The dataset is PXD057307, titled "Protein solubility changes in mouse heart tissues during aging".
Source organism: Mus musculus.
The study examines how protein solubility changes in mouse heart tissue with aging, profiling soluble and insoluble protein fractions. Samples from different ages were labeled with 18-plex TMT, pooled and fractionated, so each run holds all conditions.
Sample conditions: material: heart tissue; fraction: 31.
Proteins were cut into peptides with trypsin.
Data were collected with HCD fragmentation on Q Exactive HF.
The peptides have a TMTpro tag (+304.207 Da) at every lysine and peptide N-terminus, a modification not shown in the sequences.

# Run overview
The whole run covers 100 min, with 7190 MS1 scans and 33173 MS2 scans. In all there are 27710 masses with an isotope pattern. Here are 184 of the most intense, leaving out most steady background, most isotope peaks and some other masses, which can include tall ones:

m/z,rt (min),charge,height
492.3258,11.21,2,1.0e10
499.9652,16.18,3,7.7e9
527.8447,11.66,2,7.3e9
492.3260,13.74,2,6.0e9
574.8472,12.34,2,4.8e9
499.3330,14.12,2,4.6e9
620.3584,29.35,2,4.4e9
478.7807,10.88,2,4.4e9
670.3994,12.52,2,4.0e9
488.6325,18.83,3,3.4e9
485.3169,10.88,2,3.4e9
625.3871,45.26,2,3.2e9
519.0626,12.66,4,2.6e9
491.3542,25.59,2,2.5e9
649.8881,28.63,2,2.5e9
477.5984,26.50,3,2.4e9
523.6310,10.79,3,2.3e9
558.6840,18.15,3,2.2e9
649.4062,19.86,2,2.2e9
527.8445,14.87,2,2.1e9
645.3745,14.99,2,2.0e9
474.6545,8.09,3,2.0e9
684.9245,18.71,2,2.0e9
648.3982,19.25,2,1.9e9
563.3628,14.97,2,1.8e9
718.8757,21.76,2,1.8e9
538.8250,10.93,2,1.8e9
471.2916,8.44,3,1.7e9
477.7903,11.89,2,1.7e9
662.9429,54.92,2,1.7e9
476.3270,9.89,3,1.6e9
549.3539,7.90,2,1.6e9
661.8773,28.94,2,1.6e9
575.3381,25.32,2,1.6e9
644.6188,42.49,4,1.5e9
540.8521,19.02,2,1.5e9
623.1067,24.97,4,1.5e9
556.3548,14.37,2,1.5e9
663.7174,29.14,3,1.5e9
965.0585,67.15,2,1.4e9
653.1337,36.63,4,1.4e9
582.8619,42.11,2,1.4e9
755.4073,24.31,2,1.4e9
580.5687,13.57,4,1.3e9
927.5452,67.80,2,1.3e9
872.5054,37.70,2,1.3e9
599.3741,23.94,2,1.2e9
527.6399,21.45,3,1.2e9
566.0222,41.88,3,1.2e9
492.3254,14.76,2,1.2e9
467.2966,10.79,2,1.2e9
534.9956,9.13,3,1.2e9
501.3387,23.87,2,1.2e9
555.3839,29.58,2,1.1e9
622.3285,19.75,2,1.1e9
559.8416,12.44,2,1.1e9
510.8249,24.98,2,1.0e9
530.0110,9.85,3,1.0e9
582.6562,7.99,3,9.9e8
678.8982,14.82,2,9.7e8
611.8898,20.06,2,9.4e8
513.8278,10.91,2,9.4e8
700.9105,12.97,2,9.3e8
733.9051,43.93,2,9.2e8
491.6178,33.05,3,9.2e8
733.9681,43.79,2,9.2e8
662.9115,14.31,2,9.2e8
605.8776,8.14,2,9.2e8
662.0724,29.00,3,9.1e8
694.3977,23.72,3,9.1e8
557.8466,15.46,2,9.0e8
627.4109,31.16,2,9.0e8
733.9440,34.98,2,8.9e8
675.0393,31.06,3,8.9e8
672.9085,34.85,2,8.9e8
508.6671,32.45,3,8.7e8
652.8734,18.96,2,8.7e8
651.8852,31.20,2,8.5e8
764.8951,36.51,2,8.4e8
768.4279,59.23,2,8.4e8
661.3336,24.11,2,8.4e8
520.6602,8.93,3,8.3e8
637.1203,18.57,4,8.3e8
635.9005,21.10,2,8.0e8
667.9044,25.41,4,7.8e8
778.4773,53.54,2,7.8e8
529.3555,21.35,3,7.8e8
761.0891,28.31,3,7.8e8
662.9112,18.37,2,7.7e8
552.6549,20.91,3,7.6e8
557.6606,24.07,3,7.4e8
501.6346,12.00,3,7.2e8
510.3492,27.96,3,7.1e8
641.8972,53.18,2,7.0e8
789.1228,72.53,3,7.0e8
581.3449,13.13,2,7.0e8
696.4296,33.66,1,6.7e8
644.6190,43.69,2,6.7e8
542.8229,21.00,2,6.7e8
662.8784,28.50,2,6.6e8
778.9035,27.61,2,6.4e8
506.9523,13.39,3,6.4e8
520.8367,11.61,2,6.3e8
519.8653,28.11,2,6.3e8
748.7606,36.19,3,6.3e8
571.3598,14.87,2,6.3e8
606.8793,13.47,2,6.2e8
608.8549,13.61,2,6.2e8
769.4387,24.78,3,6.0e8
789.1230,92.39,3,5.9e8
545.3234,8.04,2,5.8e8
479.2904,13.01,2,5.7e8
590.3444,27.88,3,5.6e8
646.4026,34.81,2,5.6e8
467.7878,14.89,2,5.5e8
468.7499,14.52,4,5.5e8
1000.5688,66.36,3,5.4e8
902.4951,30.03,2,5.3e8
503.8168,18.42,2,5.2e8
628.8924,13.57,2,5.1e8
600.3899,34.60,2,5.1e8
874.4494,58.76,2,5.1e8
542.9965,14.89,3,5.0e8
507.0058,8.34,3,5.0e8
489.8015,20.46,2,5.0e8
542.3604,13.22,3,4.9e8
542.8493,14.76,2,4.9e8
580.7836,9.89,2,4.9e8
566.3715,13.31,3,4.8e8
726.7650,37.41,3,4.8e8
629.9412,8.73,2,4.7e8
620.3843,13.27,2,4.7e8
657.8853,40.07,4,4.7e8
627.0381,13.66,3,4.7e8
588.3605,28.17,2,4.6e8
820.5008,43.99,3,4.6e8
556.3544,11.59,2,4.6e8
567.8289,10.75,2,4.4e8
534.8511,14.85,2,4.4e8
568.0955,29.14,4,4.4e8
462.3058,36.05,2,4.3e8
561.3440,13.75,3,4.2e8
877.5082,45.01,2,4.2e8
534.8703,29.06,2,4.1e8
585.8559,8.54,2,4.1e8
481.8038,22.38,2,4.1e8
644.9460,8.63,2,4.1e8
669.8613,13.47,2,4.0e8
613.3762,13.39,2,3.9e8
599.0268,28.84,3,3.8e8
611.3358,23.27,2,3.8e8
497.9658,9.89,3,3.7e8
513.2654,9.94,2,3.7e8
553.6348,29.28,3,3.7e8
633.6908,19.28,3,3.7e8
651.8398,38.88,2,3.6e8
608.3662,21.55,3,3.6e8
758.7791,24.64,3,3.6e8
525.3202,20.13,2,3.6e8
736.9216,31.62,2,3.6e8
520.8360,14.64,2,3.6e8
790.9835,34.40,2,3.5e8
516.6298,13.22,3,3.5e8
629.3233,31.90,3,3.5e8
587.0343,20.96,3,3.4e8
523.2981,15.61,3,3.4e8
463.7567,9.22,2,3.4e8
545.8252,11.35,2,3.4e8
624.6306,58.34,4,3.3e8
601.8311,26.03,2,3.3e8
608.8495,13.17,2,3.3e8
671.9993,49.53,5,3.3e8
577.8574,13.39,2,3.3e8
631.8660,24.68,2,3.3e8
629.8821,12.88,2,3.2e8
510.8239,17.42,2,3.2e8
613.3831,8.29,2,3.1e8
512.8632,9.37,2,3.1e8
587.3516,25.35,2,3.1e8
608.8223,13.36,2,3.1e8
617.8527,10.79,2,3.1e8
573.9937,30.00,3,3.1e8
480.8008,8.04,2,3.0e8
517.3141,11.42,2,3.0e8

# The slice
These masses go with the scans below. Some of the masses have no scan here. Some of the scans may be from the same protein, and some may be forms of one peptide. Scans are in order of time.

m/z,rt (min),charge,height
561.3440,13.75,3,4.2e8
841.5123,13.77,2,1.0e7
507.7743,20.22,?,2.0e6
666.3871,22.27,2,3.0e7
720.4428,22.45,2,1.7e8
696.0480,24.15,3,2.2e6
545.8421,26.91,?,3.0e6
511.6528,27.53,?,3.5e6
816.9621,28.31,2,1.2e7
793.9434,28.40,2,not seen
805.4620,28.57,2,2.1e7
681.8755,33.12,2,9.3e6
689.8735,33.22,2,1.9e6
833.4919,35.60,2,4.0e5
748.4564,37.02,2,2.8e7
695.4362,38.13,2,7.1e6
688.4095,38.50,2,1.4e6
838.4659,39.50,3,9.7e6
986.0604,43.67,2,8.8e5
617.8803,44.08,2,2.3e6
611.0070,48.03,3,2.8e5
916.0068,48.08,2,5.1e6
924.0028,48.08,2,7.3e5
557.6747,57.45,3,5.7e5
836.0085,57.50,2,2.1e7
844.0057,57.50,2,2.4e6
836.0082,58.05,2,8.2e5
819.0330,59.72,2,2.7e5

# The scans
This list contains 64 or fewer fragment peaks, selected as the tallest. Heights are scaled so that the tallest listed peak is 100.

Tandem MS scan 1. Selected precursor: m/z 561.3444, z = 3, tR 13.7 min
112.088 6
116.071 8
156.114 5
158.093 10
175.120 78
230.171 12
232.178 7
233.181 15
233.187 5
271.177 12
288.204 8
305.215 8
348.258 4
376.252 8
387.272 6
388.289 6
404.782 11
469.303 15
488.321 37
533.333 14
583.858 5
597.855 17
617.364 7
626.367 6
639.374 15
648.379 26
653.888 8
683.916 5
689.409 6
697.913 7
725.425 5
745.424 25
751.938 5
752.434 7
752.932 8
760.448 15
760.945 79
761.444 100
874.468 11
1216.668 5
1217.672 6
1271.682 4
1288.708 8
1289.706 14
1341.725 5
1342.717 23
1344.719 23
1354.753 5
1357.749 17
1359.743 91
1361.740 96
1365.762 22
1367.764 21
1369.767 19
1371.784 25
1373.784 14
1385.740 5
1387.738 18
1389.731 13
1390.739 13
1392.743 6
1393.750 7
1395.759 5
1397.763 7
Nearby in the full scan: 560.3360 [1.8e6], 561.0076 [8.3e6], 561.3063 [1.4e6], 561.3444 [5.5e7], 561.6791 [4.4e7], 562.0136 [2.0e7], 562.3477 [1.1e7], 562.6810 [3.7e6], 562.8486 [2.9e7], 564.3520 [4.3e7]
Likeliest peptide: AKEQETVLR [0.99]
Fragment annotation: 112.09 -> Imm-R-NH3, 158.09 -> y1-NH3, 175.12 -> y1, 271.18 -> y2-NH3, 288.20 -> y2, 305.22 -> whole tag, 348.26 -> a1, 376.25 -> b1, 387.27 -> y3, 404.78 -> b2++, 469.30 -> b3++, 488.32 -> y4, 533.33 -> b4++, 597.86 -> b5++, 617.36 -> y5, 639.37 -> b6-H2O++, 648.38 -> b6++, 653.89 -> y8++, 697.91 -> b7++, 745.42 -> y6, 874.47 -> y7

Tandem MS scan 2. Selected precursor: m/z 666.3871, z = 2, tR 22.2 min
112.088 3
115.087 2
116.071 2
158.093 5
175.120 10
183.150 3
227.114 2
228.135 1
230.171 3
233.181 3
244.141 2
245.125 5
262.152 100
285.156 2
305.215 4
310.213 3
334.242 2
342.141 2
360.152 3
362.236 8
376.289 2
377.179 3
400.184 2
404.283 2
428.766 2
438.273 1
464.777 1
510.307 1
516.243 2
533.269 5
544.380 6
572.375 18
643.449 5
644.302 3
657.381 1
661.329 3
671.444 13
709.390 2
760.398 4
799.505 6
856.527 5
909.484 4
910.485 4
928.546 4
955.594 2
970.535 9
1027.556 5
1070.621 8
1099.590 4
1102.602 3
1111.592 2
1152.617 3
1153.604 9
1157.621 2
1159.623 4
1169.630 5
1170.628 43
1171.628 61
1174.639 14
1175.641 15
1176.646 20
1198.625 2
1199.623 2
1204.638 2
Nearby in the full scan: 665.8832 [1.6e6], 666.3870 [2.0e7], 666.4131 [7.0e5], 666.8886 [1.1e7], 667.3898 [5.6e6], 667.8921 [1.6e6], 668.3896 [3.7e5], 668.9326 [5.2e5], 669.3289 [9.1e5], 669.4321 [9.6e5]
Likeliest peptide: GPLVQGVDSR [0.99]
Fragment annotation: 112.09 -> Imm-R-NH3, 158.09 -> y1-NH3, 175.12 -> y1, 228.14 -> internal-VQ, 244.14 -> y2-H2O, 245.13 -> y2-NH3, 262.15 -> y2, 285.16 -> internal-VQG, 305.22 -> whole tag, 310.21 -> internal-PLV, 334.24 -> a1, 360.15 -> y3-NH3, 362.24 -> b1, 377.18 -> y3, 400.18 -> internal-QGVD, 438.27 -> internal-PLVQ, 516.24 -> y5-NH3, 533.27 -> y5, 544.38 -> a3, 572.38 -> b3, 643.45 -> a4, 644.30 -> y6-NH3, 657.38 -> p-H2O++, 661.33 -> y6, 671.44 -> b4, 760.40 -> y7, 799.51 -> b5, 856.53 -> b6, 955.59 -> b7, 970.54 -> y9, 1070.62 -> b8

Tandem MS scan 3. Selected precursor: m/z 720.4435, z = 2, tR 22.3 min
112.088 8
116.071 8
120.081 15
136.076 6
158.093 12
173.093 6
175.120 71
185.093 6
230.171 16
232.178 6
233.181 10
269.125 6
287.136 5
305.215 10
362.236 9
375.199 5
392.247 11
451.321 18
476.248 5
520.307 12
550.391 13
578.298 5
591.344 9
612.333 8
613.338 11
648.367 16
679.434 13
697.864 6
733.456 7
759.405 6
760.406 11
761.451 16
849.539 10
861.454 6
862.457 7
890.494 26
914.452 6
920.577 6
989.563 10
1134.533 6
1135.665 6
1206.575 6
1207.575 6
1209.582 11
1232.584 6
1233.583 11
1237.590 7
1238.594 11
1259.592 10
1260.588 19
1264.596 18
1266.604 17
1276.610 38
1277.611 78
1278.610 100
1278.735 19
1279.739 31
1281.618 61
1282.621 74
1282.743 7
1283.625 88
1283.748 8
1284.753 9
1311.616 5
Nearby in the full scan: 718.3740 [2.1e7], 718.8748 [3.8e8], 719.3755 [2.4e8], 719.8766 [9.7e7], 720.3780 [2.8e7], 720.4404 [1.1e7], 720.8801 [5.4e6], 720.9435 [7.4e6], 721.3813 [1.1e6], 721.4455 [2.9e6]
Likeliest peptide: SQAGIEVK [0.90]
Fragment annotation: 305.22 -> whole tag, 392.25 -> b1, 451.32 -> y1, 520.31 -> b2, 550.39 -> y2, 591.34 -> b3, 648.37 -> b4, 679.43 -> y3, 733.46 -> a5, 761.45 -> b5, 849.54 -> y5, 890.49 -> b6, 920.58 -> y6, 989.56 -> b7
Likely also present: GYSFTTTAER (2+, m/z 718.87): 175.12 -> y1, 375.20 -> y3, 476.25 -> y4, 612.33 -> b3, 759.41 -> b4

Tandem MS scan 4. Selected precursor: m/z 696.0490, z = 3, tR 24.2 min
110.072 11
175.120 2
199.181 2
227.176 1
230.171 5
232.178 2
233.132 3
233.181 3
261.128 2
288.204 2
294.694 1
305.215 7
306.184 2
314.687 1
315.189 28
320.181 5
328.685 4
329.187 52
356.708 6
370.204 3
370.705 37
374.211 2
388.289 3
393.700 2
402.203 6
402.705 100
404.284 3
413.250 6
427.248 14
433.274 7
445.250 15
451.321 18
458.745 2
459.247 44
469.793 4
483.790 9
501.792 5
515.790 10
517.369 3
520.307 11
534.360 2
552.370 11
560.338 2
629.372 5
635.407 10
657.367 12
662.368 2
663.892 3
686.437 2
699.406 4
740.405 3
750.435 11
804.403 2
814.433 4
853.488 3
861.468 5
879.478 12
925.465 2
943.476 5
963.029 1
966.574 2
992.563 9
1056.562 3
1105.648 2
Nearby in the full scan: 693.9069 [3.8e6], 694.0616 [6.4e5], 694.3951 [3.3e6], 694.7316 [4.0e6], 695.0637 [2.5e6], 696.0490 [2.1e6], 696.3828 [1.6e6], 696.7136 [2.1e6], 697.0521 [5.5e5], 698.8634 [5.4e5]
Likeliest peptide: QSHM(ox)LLIEDM(ox)TK [0.99]
Fragment annotation: 110.07 -> Imm-H, 199.18 -> internal-LL-CO, 227.18 -> internal-LL, 233.13 -> internal-M(ox)L-CO, 261.13 -> internal-M(ox)L, 305.22 -> whole tag, 320.18 -> b3-H2O++, 329.19 -> b3++, 374.21 -> internal-M(ox)LL, 393.70 -> b4-H2O++, 402.71 -> b4++, 433.27 -> b1, 451.32 -> y1, 459.25 -> b5++, 515.79 -> b6++, 520.31 -> b2, 534.36 -> y2-H2O, 552.37 -> y2, 629.37 -> a3, 635.41 -> y3-CH4SO, 657.37 -> b3, 699.41 -> y3, 740.41 -> b4-CH4SO, 750.44 -> y4-CH4SO, 804.40 -> b4, 814.43 -> y4, 853.49 -> b5-CH4SO, 879.48 -> y5-CH4SO, 925.47 -> y5-H2O, 943.48 -> y5, 966.57 -> b6-CH4SO, 992.56 -> y6-CH4SO, 1056.56 -> y6, 1105.65 -> y7-CH4SO

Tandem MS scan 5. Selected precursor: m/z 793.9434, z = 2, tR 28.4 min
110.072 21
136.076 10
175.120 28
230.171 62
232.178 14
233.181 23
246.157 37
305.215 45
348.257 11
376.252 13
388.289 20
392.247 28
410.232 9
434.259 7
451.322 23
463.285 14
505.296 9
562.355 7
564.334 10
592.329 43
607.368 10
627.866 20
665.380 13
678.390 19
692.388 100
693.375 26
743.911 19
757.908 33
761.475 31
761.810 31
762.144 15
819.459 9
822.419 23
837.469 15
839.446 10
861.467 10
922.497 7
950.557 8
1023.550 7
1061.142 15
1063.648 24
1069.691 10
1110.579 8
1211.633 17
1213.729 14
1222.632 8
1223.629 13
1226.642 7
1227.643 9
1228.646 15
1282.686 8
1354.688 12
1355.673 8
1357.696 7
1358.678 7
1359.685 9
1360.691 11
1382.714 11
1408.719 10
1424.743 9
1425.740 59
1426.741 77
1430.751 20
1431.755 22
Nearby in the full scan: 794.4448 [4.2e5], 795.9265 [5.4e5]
Likeliest peptide: ATSTATLYVEAR [0.99]
Fragment annotation: 136.08 -> Imm-Y, 175.12 -> y1, 246.16 -> y2, 305.22 -> whole tag, 348.26 -> a1, 376.25 -> b1, 564.33 -> b3, 665.38 -> b4, 819.46 -> b6-H2O, 837.47 -> b6, 922.50 -> y8, 950.56 -> b7, 1023.55 -> y9, 1110.58 -> y10, 1211.63 -> y11

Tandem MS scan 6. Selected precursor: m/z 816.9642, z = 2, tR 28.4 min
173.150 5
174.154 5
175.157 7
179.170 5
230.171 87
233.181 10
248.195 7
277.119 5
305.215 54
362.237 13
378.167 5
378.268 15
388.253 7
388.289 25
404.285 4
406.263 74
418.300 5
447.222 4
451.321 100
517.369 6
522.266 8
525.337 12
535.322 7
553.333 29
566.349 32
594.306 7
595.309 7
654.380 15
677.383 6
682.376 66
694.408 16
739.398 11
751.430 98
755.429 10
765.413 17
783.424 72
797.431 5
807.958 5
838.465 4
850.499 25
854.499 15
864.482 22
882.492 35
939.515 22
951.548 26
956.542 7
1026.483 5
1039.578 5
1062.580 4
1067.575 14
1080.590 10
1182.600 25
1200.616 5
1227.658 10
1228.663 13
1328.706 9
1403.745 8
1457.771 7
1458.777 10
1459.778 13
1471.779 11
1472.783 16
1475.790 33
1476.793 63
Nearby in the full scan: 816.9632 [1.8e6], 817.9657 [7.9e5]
Likeliest peptide: TFETVGQDK [0.99]
Fragment annotation: 277.12 -> internal-FE, 305.22 -> whole tag, 378.17 -> internal-FET, 378.27 -> a1, 406.26 -> b1, 451.32 -> y1, 525.34 -> a2, 535.32 -> b2-H2O, 553.33 -> b2, 566.35 -> y2, 654.38 -> a3, 677.38 -> y3-NH3, 682.38 -> b3, 694.41 -> y3, 751.43 -> y4, 755.43 -> a4, 765.41 -> b4-H2O, 783.42 -> b4, 807.96 -> p-H2O++, 850.50 -> y5, 854.50 -> a5, 864.48 -> b5-H2O, 882.49 -> b5, 939.52 -> b6, 951.55 -> y6, 1039.58 -> a7, 1062.58 -> y7-H2O, 1067.58 -> b7, 1080.59 -> y7, 1182.60 -> b8, 1227.66 -> y8, 1228.66 -> y8 isotope

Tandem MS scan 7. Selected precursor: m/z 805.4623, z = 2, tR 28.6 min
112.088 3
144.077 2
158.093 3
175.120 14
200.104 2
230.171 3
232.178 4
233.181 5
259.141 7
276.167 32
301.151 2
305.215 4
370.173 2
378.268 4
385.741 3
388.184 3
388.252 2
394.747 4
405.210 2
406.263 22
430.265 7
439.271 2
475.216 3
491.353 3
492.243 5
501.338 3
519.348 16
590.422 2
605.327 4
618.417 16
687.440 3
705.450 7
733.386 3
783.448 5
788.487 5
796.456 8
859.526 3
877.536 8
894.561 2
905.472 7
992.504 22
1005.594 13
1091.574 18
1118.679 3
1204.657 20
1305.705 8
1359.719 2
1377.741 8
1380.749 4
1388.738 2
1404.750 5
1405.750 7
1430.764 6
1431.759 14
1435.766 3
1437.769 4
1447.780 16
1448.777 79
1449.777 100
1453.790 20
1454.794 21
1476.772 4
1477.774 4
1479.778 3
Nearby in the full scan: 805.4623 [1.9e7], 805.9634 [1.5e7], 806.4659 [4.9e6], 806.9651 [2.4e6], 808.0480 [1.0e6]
Likeliest peptide: TIVSTAQISETR [0.99]
Fragment annotation: 112.09 -> Imm-R-NH3, 158.09 -> y1-NH3, 175.12 -> y1, 200.10 -> internal-AQ, 259.14 -> y2-NH3, 276.17 -> y2, 301.15 -> internal-TAQ, 305.22 -> whole tag, 378.27 -> a1, 388.18 -> y3-NH3, 405.21 -> y3, 406.26 -> b1, 475.22 -> y4-NH3, 491.35 -> a2, 492.24 -> y4, 501.34 -> b2-H2O, 519.35 -> b2, 590.42 -> a3, 605.33 -> y5, 618.42 -> b3, 687.44 -> b4-H2O, 705.45 -> b4, 733.39 -> y6, 788.49 -> b5-H2O, 796.46 -> p-H2O++, 859.53 -> b6-H2O, 877.54 -> b6, 905.47 -> y8, 992.50 -> y9, 1005.59 -> b7, 1091.57 -> y10, 1118.68 -> b8, 1204.66 -> y11

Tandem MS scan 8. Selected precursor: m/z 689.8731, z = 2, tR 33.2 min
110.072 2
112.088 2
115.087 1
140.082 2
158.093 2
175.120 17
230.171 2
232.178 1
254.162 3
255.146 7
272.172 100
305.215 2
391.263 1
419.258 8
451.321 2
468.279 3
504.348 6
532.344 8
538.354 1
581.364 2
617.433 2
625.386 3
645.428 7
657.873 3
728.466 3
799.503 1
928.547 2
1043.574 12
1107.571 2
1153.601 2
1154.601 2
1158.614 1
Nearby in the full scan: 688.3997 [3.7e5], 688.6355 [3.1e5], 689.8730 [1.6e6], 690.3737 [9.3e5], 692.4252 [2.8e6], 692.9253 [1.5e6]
Likeliest peptide: NILM(ox)AEDPR [0.99]
Fragment annotation: 112.09 -> Imm-R-NH3, 158.09 -> y1-NH3, 175.12 -> y1, 254.16 -> y2-H2O, 255.15 -> y2-NH3, 272.17 -> y2, 305.22 -> whole tag, 391.26 -> a1, 419.26 -> b1, 504.35 -> a2, 532.34 -> b2, 617.43 -> a3, 645.43 -> b3, 657.87 -> p-CH4SO++, 728.47 -> b4-CH4SO, 799.50 -> b5-CH4SO, 928.55 -> b6-CH4SO, 1043.57 -> b7-CH4SO, 1107.57 -> b7

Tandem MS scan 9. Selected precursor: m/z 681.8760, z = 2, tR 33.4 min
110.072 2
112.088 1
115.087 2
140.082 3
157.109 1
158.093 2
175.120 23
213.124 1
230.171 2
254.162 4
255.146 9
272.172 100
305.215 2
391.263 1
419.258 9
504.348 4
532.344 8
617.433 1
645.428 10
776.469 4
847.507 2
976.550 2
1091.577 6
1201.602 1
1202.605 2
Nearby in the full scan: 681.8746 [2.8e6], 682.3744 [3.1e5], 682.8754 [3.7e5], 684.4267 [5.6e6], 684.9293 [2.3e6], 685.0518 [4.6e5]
Relative to scan 8, the neutral mass is about 15.99 Da lighter. The peaks in common include scan 8's b1, b2, b3, y1 and y2. Shifted by that mass: that scan's b7 to 1091.58.
Likeliest peptide: NILMAEDPR [0.99]
Fragment annotation: 112.09 -> Imm-R-NH3, 157.11 -> y1-H2O, 158.09 -> y1-NH3, 175.12 -> y1, 254.16 -> y2-H2O, 255.15 -> y2-NH3, 272.17 -> y2, 305.22 -> whole tag, 391.26 -> a1, 419.26 -> b1, 504.35 -> a2, 532.34 -> b2, 617.43 -> a3, 645.43 -> b3, 776.47 -> b4, 847.51 -> b5, 976.55 -> b6, 1091.58 -> b7

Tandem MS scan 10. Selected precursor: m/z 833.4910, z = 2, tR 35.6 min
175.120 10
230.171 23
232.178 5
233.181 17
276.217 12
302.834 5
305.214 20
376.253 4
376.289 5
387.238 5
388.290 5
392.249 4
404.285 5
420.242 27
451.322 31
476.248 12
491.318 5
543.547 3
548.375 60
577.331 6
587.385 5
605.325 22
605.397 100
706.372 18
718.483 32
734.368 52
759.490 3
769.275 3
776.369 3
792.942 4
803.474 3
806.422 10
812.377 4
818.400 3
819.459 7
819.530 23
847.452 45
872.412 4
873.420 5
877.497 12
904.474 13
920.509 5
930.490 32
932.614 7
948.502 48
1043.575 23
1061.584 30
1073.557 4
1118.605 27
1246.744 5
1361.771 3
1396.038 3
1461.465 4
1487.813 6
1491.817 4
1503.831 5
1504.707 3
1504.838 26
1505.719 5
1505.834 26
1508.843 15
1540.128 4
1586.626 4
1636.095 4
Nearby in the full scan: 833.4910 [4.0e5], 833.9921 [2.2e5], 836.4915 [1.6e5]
Likeliest peptide: DGQELTLGPK [0.99]
Fragment annotation: 305.21 -> whole tag, 392.25 -> a1, 420.24 -> b1, 451.32 -> y1, 548.38 -> y2, 577.33 -> a3, 587.39 -> y3-H2O, 605.33 -> b3, 605.40 -> y3, 706.37 -> a4, 718.48 -> y4, 734.37 -> b4, 819.46 -> a5, 819.53 -> y5, 847.45 -> b5, 920.51 -> a6, 930.49 -> b6-H2O, 932.61 -> y6, 948.50 -> b6, 1043.58 -> b7-H2O, 1061.58 -> b7, 1118.61 -> b8, 1246.74 -> y9

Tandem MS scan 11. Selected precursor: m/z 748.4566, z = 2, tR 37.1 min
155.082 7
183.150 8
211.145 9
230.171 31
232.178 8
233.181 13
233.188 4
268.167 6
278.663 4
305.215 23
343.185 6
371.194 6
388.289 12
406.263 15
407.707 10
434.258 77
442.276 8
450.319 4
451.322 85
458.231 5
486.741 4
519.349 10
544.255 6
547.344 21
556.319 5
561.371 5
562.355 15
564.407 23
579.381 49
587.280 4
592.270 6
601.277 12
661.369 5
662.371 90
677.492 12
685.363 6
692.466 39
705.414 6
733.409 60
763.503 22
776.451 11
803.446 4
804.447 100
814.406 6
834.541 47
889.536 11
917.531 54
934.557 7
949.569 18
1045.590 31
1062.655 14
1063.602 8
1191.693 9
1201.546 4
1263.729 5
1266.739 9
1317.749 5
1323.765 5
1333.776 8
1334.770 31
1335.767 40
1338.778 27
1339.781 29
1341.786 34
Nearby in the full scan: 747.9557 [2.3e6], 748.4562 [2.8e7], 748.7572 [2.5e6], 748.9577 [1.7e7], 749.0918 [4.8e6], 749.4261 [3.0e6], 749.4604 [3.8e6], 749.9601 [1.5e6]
Likeliest peptide: EIDAALQK [0.99]
Fragment annotation: 305.22 -> whole tag, 371.19 -> internal-IDAA, 406.26 -> a1, 434.26 -> b1, 451.32 -> y1, 519.35 -> a2, 547.34 -> b2, 561.37 -> y2-H2O, 562.36 -> y2-NH3, 579.38 -> y2, 662.37 -> b3, 692.47 -> y3, 705.41 -> a4, 733.41 -> b4, 763.50 -> y4, 776.45 -> a5, 804.45 -> b5, 834.54 -> y5, 889.54 -> a6, 917.53 -> b6, 949.57 -> y6, 1045.59 -> b7, 1062.66 -> y7
Likely also present: HNEETGDNVGPLIIK (3+, m/z 748.76): 556.32 -> b2, 564.41 -> y2, 677.49 -> y3, 685.36 -> b3, 814.41 -> b4, 1201.55 -> b8

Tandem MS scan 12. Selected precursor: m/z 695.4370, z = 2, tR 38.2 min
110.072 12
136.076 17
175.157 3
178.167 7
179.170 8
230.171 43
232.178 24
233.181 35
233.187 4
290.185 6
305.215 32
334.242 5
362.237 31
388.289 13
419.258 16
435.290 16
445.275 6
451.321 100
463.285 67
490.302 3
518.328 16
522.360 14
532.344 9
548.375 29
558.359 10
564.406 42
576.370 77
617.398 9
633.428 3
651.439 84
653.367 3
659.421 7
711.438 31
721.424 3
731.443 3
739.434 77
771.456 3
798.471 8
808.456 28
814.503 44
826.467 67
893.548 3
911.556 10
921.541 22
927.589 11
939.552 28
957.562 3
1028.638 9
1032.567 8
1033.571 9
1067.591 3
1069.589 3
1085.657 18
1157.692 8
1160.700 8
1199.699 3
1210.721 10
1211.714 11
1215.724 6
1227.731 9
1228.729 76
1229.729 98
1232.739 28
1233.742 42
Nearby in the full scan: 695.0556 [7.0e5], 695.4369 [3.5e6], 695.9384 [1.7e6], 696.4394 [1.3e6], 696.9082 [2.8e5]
Likeliest peptide: GTLYSLK [0.99]
Fragment annotation: 136.08 -> Imm-Y, 305.22 -> whole tag, 334.24 -> a1, 362.24 -> b1, 435.29 -> a2, 445.28 -> b2-H2O, 451.32 -> y1, 463.29 -> b2, 548.38 -> a3, 558.36 -> b3-H2O, 564.41 -> y2, 576.37 -> b3, 633.43 -> y3-H2O, 651.44 -> y3, 711.44 -> a4, 721.42 -> b4-H2O, 739.43 -> b4, 798.47 -> a5, 808.46 -> b5-H2O, 814.50 -> y4, 826.47 -> b5, 911.56 -> a6, 921.54 -> b6-H2O, 927.59 -> y5, 939.55 -> b6, 1028.64 -> y6

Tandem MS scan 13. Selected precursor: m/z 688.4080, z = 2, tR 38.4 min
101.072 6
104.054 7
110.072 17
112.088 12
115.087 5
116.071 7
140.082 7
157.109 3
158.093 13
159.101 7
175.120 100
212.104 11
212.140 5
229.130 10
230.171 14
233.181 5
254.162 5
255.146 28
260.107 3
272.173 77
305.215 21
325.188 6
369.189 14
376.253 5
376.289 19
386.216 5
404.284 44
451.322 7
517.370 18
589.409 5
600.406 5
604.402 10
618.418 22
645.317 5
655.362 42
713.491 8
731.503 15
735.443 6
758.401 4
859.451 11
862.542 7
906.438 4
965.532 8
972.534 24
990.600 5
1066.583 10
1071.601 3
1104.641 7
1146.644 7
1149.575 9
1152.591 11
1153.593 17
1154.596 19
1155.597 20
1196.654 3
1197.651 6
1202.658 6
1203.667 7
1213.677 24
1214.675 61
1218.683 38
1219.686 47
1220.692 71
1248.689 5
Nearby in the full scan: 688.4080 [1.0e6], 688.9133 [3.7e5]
Likeliest peptide: VITIMQNPR [0.99]
Fragment annotation: 101.07 -> Imm-Q, 104.05 -> Imm-M, 112.09 -> Imm-R-NH3, 157.11 -> y1-H2O, 158.09 -> y1-NH3, 175.12 -> y1, 212.10 -> internal-NP, 254.16 -> y2-H2O, 255.15 -> y2-NH3, 260.11 -> internal-MQ, 272.17 -> y2, 305.22 -> whole tag, 369.19 -> y3-NH3, 376.29 -> a1, 386.22 -> y3, 404.28 -> b1, 517.37 -> b2, 600.41 -> b3-H2O, 618.42 -> b3, 645.32 -> y5, 713.49 -> b4-H2O, 731.50 -> b4, 758.40 -> y6, 859.45 -> y7, 862.54 -> b5, 972.53 -> y8, 990.60 -> b6, 1104.64 -> b7

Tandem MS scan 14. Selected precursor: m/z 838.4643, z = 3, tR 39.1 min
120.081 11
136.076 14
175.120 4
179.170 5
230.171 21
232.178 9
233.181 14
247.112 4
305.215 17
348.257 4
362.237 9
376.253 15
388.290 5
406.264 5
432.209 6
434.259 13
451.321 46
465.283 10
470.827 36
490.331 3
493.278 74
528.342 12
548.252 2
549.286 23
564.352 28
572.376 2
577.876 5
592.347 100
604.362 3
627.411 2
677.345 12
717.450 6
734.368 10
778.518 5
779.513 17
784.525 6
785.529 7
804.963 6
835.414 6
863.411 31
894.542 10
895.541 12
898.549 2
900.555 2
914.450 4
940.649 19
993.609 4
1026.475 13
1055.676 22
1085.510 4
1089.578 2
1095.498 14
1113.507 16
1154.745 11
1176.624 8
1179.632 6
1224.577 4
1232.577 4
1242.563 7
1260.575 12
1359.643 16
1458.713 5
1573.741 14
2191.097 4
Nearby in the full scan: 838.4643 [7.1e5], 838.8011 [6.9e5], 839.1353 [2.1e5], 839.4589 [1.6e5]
Likeliest peptide: EDQGEYSFVVDGKK [0.99]
Fragment annotation: 120.08 -> Imm-F, 136.08 -> Imm-Y, 305.22 -> whole tag, 406.26 -> a1, 434.26 -> b1, 451.32 -> y1, 470.83 -> y3++, 490.33 -> internal-GK, 528.34 -> y4++, 549.29 -> b2, 577.88 -> y5++, 627.41 -> y6++, 677.35 -> b3, 734.37 -> b4, 835.41 -> a5, 863.41 -> b5, 940.65 -> y3, 1026.48 -> b6, 1055.68 -> y4, 1085.51 -> a7, 1095.50 -> b7-H2O, 1113.51 -> b7, 1154.75 -> y5, 1232.58 -> a8, 1242.56 -> b8-H2O, 1260.58 -> b8, 1359.64 -> b9, 1458.71 -> b10, 1573.74 -> b11

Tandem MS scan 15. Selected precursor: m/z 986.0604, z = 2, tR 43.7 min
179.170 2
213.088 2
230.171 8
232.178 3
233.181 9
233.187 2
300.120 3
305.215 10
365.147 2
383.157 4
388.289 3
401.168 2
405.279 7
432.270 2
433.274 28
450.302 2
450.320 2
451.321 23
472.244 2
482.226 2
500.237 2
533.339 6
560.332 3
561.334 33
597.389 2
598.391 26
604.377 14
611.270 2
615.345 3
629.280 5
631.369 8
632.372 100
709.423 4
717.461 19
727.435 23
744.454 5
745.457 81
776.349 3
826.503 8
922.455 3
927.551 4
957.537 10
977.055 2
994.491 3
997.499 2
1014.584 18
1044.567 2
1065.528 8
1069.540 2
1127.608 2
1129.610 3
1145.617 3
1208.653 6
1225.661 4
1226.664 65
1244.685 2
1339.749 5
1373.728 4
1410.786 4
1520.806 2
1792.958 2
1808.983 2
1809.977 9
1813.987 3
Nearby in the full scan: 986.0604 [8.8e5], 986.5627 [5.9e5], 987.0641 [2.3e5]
Likeliest peptide: QQAIPDSTVEFK [0.99]
Fragment annotation: 213.09 -> internal-PD, 300.12 -> internal-PDS, 305.22 -> whole tag, 401.17 -> internal-PDST, 405.28 -> a1, 433.27 -> b1, 451.32 -> y1, 500.24 -> internal-PDSTV, 533.34 -> a2, 561.33 -> b2, 598.39 -> y2, 604.38 -> a3, 615.35 -> b3-NH3, 629.28 -> internal-PDSTVE, 632.37 -> b3, 709.42 -> y3-H2O, 717.46 -> a4, 727.44 -> y3, 745.46 -> b4, 826.50 -> y4, 927.55 -> y5, 957.54 -> b6, 977.06 -> p-H2O++, 1014.58 -> y6, 1044.57 -> b7, 1127.61 -> b8-H2O, 1129.61 -> y7, 1145.62 -> b8, 1208.65 -> y8-H2O, 1226.66 -> y8, 1244.69 -> b9, 1339.75 -> y9, 1373.73 -> b10, 1410.79 -> y10, 1520.81 -> b11

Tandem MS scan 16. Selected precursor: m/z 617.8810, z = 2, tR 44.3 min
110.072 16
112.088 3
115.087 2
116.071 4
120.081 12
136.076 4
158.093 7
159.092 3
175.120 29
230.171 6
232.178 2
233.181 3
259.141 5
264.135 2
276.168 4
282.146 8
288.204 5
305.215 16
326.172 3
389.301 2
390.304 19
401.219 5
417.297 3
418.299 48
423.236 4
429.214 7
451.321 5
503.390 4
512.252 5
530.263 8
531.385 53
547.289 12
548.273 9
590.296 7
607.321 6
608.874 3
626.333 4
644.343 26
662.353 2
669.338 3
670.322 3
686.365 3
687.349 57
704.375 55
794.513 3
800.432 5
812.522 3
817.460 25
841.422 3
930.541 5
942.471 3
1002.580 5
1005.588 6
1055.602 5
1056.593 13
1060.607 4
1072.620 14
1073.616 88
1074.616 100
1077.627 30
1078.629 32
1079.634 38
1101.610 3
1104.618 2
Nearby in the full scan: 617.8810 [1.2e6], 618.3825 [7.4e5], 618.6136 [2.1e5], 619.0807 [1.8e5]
Likeliest peptide: IIPPSFTR [0.99]
Fragment annotation: 112.09 -> Imm-R-NH3, 120.08 -> Imm-F, 158.09 -> y1-NH3, 175.12 -> y1, 259.14 -> y2-NH3, 264.14 -> internal-PPS-H2O, 276.17 -> y2, 282.15 -> internal-PPS, 305.22 -> whole tag, 390.30 -> a1, 418.30 -> b1, 423.24 -> y3, 429.21 -> internal-PPSF, 503.39 -> a2, 530.26 -> internal-PPSFT, 531.39 -> b2, 590.30 -> y5-NH3, 607.32 -> y5, 608.87 -> p-H2O++, 686.37 -> y6-H2O, 687.35 -> y6-NH3, 704.38 -> y6, 794.51 -> b5-H2O, 800.43 -> y7-NH3, 812.52 -> b5, 817.46 -> y7

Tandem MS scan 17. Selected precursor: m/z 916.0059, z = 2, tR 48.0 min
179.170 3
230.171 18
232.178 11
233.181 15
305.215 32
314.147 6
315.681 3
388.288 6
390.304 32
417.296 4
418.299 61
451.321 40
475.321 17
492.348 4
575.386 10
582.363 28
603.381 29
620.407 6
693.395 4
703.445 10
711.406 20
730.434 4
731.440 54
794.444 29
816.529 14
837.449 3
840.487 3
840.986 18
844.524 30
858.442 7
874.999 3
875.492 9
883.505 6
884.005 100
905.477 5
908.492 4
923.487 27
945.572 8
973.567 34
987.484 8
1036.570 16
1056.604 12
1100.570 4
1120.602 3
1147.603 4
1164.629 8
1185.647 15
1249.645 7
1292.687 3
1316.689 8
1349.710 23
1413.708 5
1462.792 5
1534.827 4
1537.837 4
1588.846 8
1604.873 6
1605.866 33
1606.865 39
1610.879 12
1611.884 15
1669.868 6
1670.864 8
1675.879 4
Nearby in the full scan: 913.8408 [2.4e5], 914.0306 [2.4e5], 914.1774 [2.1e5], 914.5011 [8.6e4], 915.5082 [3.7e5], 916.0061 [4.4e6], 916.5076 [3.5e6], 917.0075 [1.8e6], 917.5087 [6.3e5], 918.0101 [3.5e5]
Likeliest peptide: IGQQIEM(ox)EMK [0.99]
Fragment annotation: 305.22 -> whole tag, 314.15 -> internal-GQQ, 390.30 -> a1, 418.30 -> b1, 451.32 -> y1, 475.32 -> b2, 575.39 -> a3, 582.36 -> y2, 603.38 -> b3, 693.40 -> y3-H2O, 703.45 -> a4, 711.41 -> y3, 731.44 -> b4, 794.44 -> y4-CH4SO, 816.53 -> a5, 844.52 -> b5, 858.44 -> y4, 884.01 -> p-CH4SO++, 923.49 -> y5-CH4SO, 945.57 -> a6, 973.57 -> b6, 987.48 -> y5, 1036.57 -> y6-CH4SO, 1056.60 -> b7-CH4SO, 1100.57 -> y6, 1120.60 -> b7, 1164.63 -> y7-CH4SO, 1185.65 -> b8-CH4SO, 1249.65 -> b8, 1292.69 -> y8-CH4SO, 1316.69 -> b9-CH4SO, 1349.71 -> y9-CH4SO, 1413.71 -> y9

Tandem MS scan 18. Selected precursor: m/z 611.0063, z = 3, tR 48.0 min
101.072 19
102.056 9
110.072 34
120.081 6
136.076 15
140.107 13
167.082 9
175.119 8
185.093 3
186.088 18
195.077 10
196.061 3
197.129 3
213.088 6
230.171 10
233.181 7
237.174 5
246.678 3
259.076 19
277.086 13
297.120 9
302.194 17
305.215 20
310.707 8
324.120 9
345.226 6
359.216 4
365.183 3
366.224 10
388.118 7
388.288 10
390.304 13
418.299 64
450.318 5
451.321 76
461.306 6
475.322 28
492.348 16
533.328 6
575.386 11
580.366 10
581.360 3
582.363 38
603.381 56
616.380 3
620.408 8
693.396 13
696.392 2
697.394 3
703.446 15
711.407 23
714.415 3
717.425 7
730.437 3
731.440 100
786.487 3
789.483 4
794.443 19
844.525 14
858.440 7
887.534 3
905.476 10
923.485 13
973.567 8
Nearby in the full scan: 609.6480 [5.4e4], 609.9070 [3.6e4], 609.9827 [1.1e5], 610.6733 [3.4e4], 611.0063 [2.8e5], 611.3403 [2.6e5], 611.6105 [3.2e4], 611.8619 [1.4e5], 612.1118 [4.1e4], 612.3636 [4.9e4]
The same neutral mass as scan 17, in a different charge state and at about the same time. Shared peaks include scan 17's b3, b4, b5, b6, y1, y2, y3 and y4.
Likeliest peptide: IGQQIEM(ox)EMK [0.99]
Fragment annotation: 101.07 -> Imm-Q, 102.06 -> Imm-E, 186.09 -> internal-GQ, 259.08 -> internal-EM(ox)-H2O, 277.09 -> internal-EM(ox), 305.22 -> whole tag, 390.30 -> a1, 418.30 -> b1, 451.32 -> y1, 475.32 -> b2, 575.39 -> a3, 582.36 -> y2, 603.38 -> b3, 693.40 -> y3-H2O, 703.45 -> a4, 711.41 -> y3, 714.42 -> b4-NH3, 731.44 -> b4, 794.44 -> y4-CH4SO, 844.53 -> b5, 858.44 -> y4, 923.49 -> y5-CH4SO, 973.57 -> b6

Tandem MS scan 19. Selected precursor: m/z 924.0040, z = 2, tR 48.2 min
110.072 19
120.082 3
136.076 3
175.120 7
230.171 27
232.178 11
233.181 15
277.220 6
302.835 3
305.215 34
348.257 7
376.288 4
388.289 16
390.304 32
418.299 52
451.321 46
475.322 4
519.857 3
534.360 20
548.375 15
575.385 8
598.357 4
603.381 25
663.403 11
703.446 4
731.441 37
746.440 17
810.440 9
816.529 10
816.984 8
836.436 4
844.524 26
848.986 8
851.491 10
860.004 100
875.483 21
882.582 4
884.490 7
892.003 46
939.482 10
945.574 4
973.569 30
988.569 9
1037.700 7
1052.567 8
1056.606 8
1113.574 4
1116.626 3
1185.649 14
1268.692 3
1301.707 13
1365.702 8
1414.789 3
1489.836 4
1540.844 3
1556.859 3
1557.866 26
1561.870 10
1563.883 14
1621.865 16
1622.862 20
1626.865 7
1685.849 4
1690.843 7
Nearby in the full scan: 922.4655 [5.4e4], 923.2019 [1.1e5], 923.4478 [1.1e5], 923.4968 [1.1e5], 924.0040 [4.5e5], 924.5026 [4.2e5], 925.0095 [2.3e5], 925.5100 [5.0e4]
Against scan 17, this peptide measures about 16.00 Da heavier. Recurring here: that scan's b1, b2, b3, b4, b5, b6 and y1. Shifted by that mass: scan 17's y2 to 598.36.
Likeliest peptide: IGQQIEM(ox)EM(ox)K [0.99]
Fragment annotation: 305.22 -> whole tag, 390.30 -> a1, 418.30 -> b1, 451.32 -> y1, 475.32 -> b2, 534.36 -> y2-CH4SO, 575.39 -> a3, 598.36 -> y2, 603.38 -> b3, 663.40 -> y3-CH4SO, 703.45 -> a4, 731.44 -> b4, 810.44 -> y4-CH4SO, 816.53 -> a5, 844.52 -> b5, 892.00 -> p-CH4SO++, 939.48 -> y5-CH4SO, 945.57 -> a6, 973.57 -> b6, 1052.57 -> y6-CH4SO, 1056.61 -> b7-CH4SO, 1185.65 -> b8-CH4SO, 1365.70 -> y9-CH4SO

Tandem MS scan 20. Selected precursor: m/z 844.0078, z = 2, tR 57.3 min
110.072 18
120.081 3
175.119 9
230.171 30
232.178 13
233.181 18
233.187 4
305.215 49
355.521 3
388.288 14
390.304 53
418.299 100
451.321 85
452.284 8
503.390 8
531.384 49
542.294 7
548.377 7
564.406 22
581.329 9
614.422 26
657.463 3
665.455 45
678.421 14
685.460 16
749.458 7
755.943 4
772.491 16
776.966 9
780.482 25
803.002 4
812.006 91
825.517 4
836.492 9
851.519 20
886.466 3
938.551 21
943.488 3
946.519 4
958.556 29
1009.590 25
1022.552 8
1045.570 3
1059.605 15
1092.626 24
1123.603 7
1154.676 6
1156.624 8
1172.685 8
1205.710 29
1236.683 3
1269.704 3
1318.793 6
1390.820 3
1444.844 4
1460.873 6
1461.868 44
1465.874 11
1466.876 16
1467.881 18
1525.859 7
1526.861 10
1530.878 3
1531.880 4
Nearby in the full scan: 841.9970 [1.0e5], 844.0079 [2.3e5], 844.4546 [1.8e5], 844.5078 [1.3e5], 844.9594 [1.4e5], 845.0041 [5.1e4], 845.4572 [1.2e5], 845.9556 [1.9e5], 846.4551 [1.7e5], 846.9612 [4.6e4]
Likeliest peptide: ILM(ox)ASADTLK [0.99]
Fragment annotation: 305.22 -> whole tag, 390.30 -> a1, 418.30 -> b1, 451.32 -> y1, 503.39 -> a2, 531.38 -> b2, 564.41 -> y2, 614.42 -> b3-CH4SO, 665.46 -> y3, 678.42 -> b3, 685.46 -> b4-CH4SO, 749.46 -> b4, 772.49 -> b5-CH4SO, 780.48 -> y4, 812.01 -> p-CH4SO++, 836.49 -> b5, 851.52 -> y5, 938.55 -> y6, 958.56 -> b7-CH4SO, 1009.59 -> y7, 1022.55 -> b7, 1059.61 -> b8-CH4SO, 1092.63 -> y8-CH4SO, 1123.60 -> b8, 1156.62 -> y8, 1172.69 -> b9-CH4SO, 1205.71 -> y9-CH4SO, 1236.68 -> b9, 1269.70 -> y9

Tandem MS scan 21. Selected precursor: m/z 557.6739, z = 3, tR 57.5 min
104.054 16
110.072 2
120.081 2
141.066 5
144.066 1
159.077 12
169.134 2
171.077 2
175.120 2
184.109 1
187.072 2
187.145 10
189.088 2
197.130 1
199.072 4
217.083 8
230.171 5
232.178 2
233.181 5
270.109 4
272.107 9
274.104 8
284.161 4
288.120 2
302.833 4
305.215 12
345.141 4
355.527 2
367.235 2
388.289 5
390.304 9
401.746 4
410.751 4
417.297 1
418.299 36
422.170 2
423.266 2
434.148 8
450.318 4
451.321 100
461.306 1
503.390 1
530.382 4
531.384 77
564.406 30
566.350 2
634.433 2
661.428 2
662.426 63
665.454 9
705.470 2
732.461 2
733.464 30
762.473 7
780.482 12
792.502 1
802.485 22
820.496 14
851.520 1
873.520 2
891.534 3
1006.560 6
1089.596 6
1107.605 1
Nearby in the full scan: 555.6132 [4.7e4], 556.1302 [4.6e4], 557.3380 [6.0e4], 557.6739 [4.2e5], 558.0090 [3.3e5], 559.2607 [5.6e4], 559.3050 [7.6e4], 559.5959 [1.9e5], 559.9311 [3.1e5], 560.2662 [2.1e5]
Relative to scan 20, this peptide measures about 16.00 Da lighter. Shared peaks include scan 20's b1, b2, y1, y2, y3, y4 and y5. Shifted by that mass: scan 20's b3 to 662.43, b4 to 733.46, b5 to 820.50, b7 to 1006.56, b8 to 1107.61.
Likeliest peptide: ILMASADTLK [0.99]
Fragment annotation: 104.05 -> Imm-M, 141.07 -> internal-AS-H2O, 159.08 -> internal-AS, 187.07 -> internal-AD, 189.09 -> internal-DT-CO, 199.07 -> internal-DT-H2O, 217.08 -> internal-DT, 270.11 -> internal-ADT-H2O, 274.10 -> internal-SAD, 288.12 -> internal-ADT, 305.22 -> whole tag, 345.14 -> internal-ASAD, 390.30 -> a1, 418.30 -> b1, 451.32 -> y1, 503.39 -> a2, 531.38 -> b2, 564.41 -> y2, 634.43 -> a3, 662.43 -> b3, 665.45 -> y3, 705.47 -> a4, 733.46 -> b4, 762.47 -> y4-H2O, 780.48 -> y4, 792.50 -> a5, 802.49 -> b5-H2O, 820.50 -> b5, 851.52 -> y5, 873.52 -> b6-H2O, 891.53 -> b6, 1006.56 -> b7, 1089.60 -> b8-H2O, 1107.61 -> b8

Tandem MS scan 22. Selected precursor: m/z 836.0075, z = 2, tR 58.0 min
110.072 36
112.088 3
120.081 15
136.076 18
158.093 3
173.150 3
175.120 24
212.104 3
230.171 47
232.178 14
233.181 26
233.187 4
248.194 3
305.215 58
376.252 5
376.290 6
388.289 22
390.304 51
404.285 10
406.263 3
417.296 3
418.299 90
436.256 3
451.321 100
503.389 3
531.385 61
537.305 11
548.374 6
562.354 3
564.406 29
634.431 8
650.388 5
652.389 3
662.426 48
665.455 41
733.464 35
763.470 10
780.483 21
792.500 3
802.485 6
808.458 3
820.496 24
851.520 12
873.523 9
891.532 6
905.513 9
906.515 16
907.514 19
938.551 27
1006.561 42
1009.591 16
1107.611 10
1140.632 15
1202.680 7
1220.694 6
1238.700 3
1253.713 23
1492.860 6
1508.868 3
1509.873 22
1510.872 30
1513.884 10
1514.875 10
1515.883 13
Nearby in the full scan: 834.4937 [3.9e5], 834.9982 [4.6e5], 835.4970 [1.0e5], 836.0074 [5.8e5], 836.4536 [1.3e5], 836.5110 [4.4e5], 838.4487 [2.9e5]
The same neutral mass as scan 21, at another charge. The peaks in common include scan 21's b6, b7, b8, y1, y2, y3, y4 and y5.
Likeliest peptide: ILMASADTLK [0.99]
Fragment annotation: 305.22 -> whole tag, 390.30 -> a1, 418.30 -> b1, 451.32 -> y1, 503.39 -> a2, 531.39 -> b2, 564.41 -> y2, 634.43 -> a3, 662.43 -> b3, 665.46 -> y3, 733.46 -> b4, 780.48 -> y4, 792.50 -> a5, 802.49 -> b5-H2O, 820.50 -> b5, 851.52 -> y5, 873.52 -> b6-H2O, 891.53 -> b6, 938.55 -> y6, 1006.56 -> b7, 1009.59 -> y7, 1107.61 -> b8, 1140.63 -> y8, 1202.68 -> b9-H2O, 1220.69 -> b9, 1253.71 -> y9

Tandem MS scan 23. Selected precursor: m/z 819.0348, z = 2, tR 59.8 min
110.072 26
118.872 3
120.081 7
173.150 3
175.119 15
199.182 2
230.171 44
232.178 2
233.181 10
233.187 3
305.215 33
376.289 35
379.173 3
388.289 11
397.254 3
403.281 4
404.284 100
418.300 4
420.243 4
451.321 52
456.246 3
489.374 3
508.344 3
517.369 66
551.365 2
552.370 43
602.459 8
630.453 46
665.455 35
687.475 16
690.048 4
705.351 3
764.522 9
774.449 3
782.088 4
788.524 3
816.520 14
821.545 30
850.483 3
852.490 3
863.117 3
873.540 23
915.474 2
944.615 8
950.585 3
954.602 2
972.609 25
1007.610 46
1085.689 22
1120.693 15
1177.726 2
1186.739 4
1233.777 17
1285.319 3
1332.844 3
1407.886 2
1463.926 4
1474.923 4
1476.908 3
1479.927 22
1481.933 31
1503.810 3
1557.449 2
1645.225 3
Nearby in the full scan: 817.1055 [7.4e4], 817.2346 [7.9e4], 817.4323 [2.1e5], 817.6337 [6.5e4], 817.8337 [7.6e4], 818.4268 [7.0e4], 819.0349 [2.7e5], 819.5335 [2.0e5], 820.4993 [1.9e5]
Likeliest peptide: VLIGEGVLTK [0.50]; alternatively VLLGEGVLTK [0.50]
Mass alone cannot separate the I and L versions.
Fragment annotation (best match): 305.22 -> whole tag, 376.29 -> a1, 404.28 -> b1, 451.32 -> y1, 489.37 -> a2, 517.37 -> b2, 552.37 -> y2, 602.46 -> a3, 630.45 -> b3, 665.46 -> y3, 687.48 -> b4, 764.52 -> y4, 788.52 -> a5, 816.52 -> b5, 821.55 -> y5, 873.54 -> b6, 944.62 -> a7, 950.59 -> y6, 954.60 -> b7-H2O, 972.61 -> b7, 1007.61 -> y7, 1085.69 -> b8, 1120.69 -> y8, 1186.74 -> b9, 1233.78 -> y9

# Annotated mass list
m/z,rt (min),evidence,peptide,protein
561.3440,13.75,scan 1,AKEQETVLR,Ttn
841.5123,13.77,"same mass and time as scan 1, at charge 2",AKEQETVLR,Ttn
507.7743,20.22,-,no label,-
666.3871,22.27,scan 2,GPLVQGVDSR,Ttn
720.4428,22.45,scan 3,SQAGIEVK,Ttn
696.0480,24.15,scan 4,QSHM(ox)LLIEDM(ox)TK,Ttn
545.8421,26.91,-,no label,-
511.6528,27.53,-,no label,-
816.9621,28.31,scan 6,TFETVGQDK,Acsf2
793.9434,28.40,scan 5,ATSTATLYVEAR,Ttn
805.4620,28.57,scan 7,TIVSTAQISETR,Ttn
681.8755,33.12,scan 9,NILMAEDPR,Ttn
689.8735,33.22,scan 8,NILM(ox)AEDPR,Ttn
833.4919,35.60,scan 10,DGQELTLGPK,Ttn
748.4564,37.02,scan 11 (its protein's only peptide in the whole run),EIDAALQK,Nexn (rests on one peptide)
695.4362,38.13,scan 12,GTLYSLK,Ttn
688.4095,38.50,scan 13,VITIMQNPR,Rps18
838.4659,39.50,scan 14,EDQGEYSFVVDGKK,Ttn
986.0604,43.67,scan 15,QQAIPDSTVEFK,Ttn
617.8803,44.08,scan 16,IIPPSFTR,Ttn
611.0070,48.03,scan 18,IGQQIEM(ox)EMK,Ttn
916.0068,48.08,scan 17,IGQQIEM(ox)EMK,Ttn
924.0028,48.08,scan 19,IGQQIEM(ox)EM(ox)K,Ttn
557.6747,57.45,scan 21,ILMASADTLK,Ttn
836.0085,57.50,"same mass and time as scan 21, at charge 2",ILMASADTLK,Ttn
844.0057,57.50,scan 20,ILM(ox)ASADTLK,Ttn
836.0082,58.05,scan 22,ILMASADTLK,Ttn
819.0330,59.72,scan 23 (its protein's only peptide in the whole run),VLIGEGVLTK (I or L uncertain),Plekhf2 (or a close relative) (rests on one peptide)

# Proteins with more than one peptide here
- Scans 1, 2, 3, 4, 5, 7, 8, 9, 10, 12, 14, 15, 16, 17, 18, 19, 20, 21 and 22: 14 peptides of Titin (Ttn, A2ASS6). These scans cover residues 206-217, 667-675, 895-902, 2337-2350, 2414-2425, 2765-2771, 3051-3062, 3450-3459, 3746-3755, 3967-3976, 4150-4158, 5503-5512, 6227-6238 and 8567-8574 of its 35213 residues.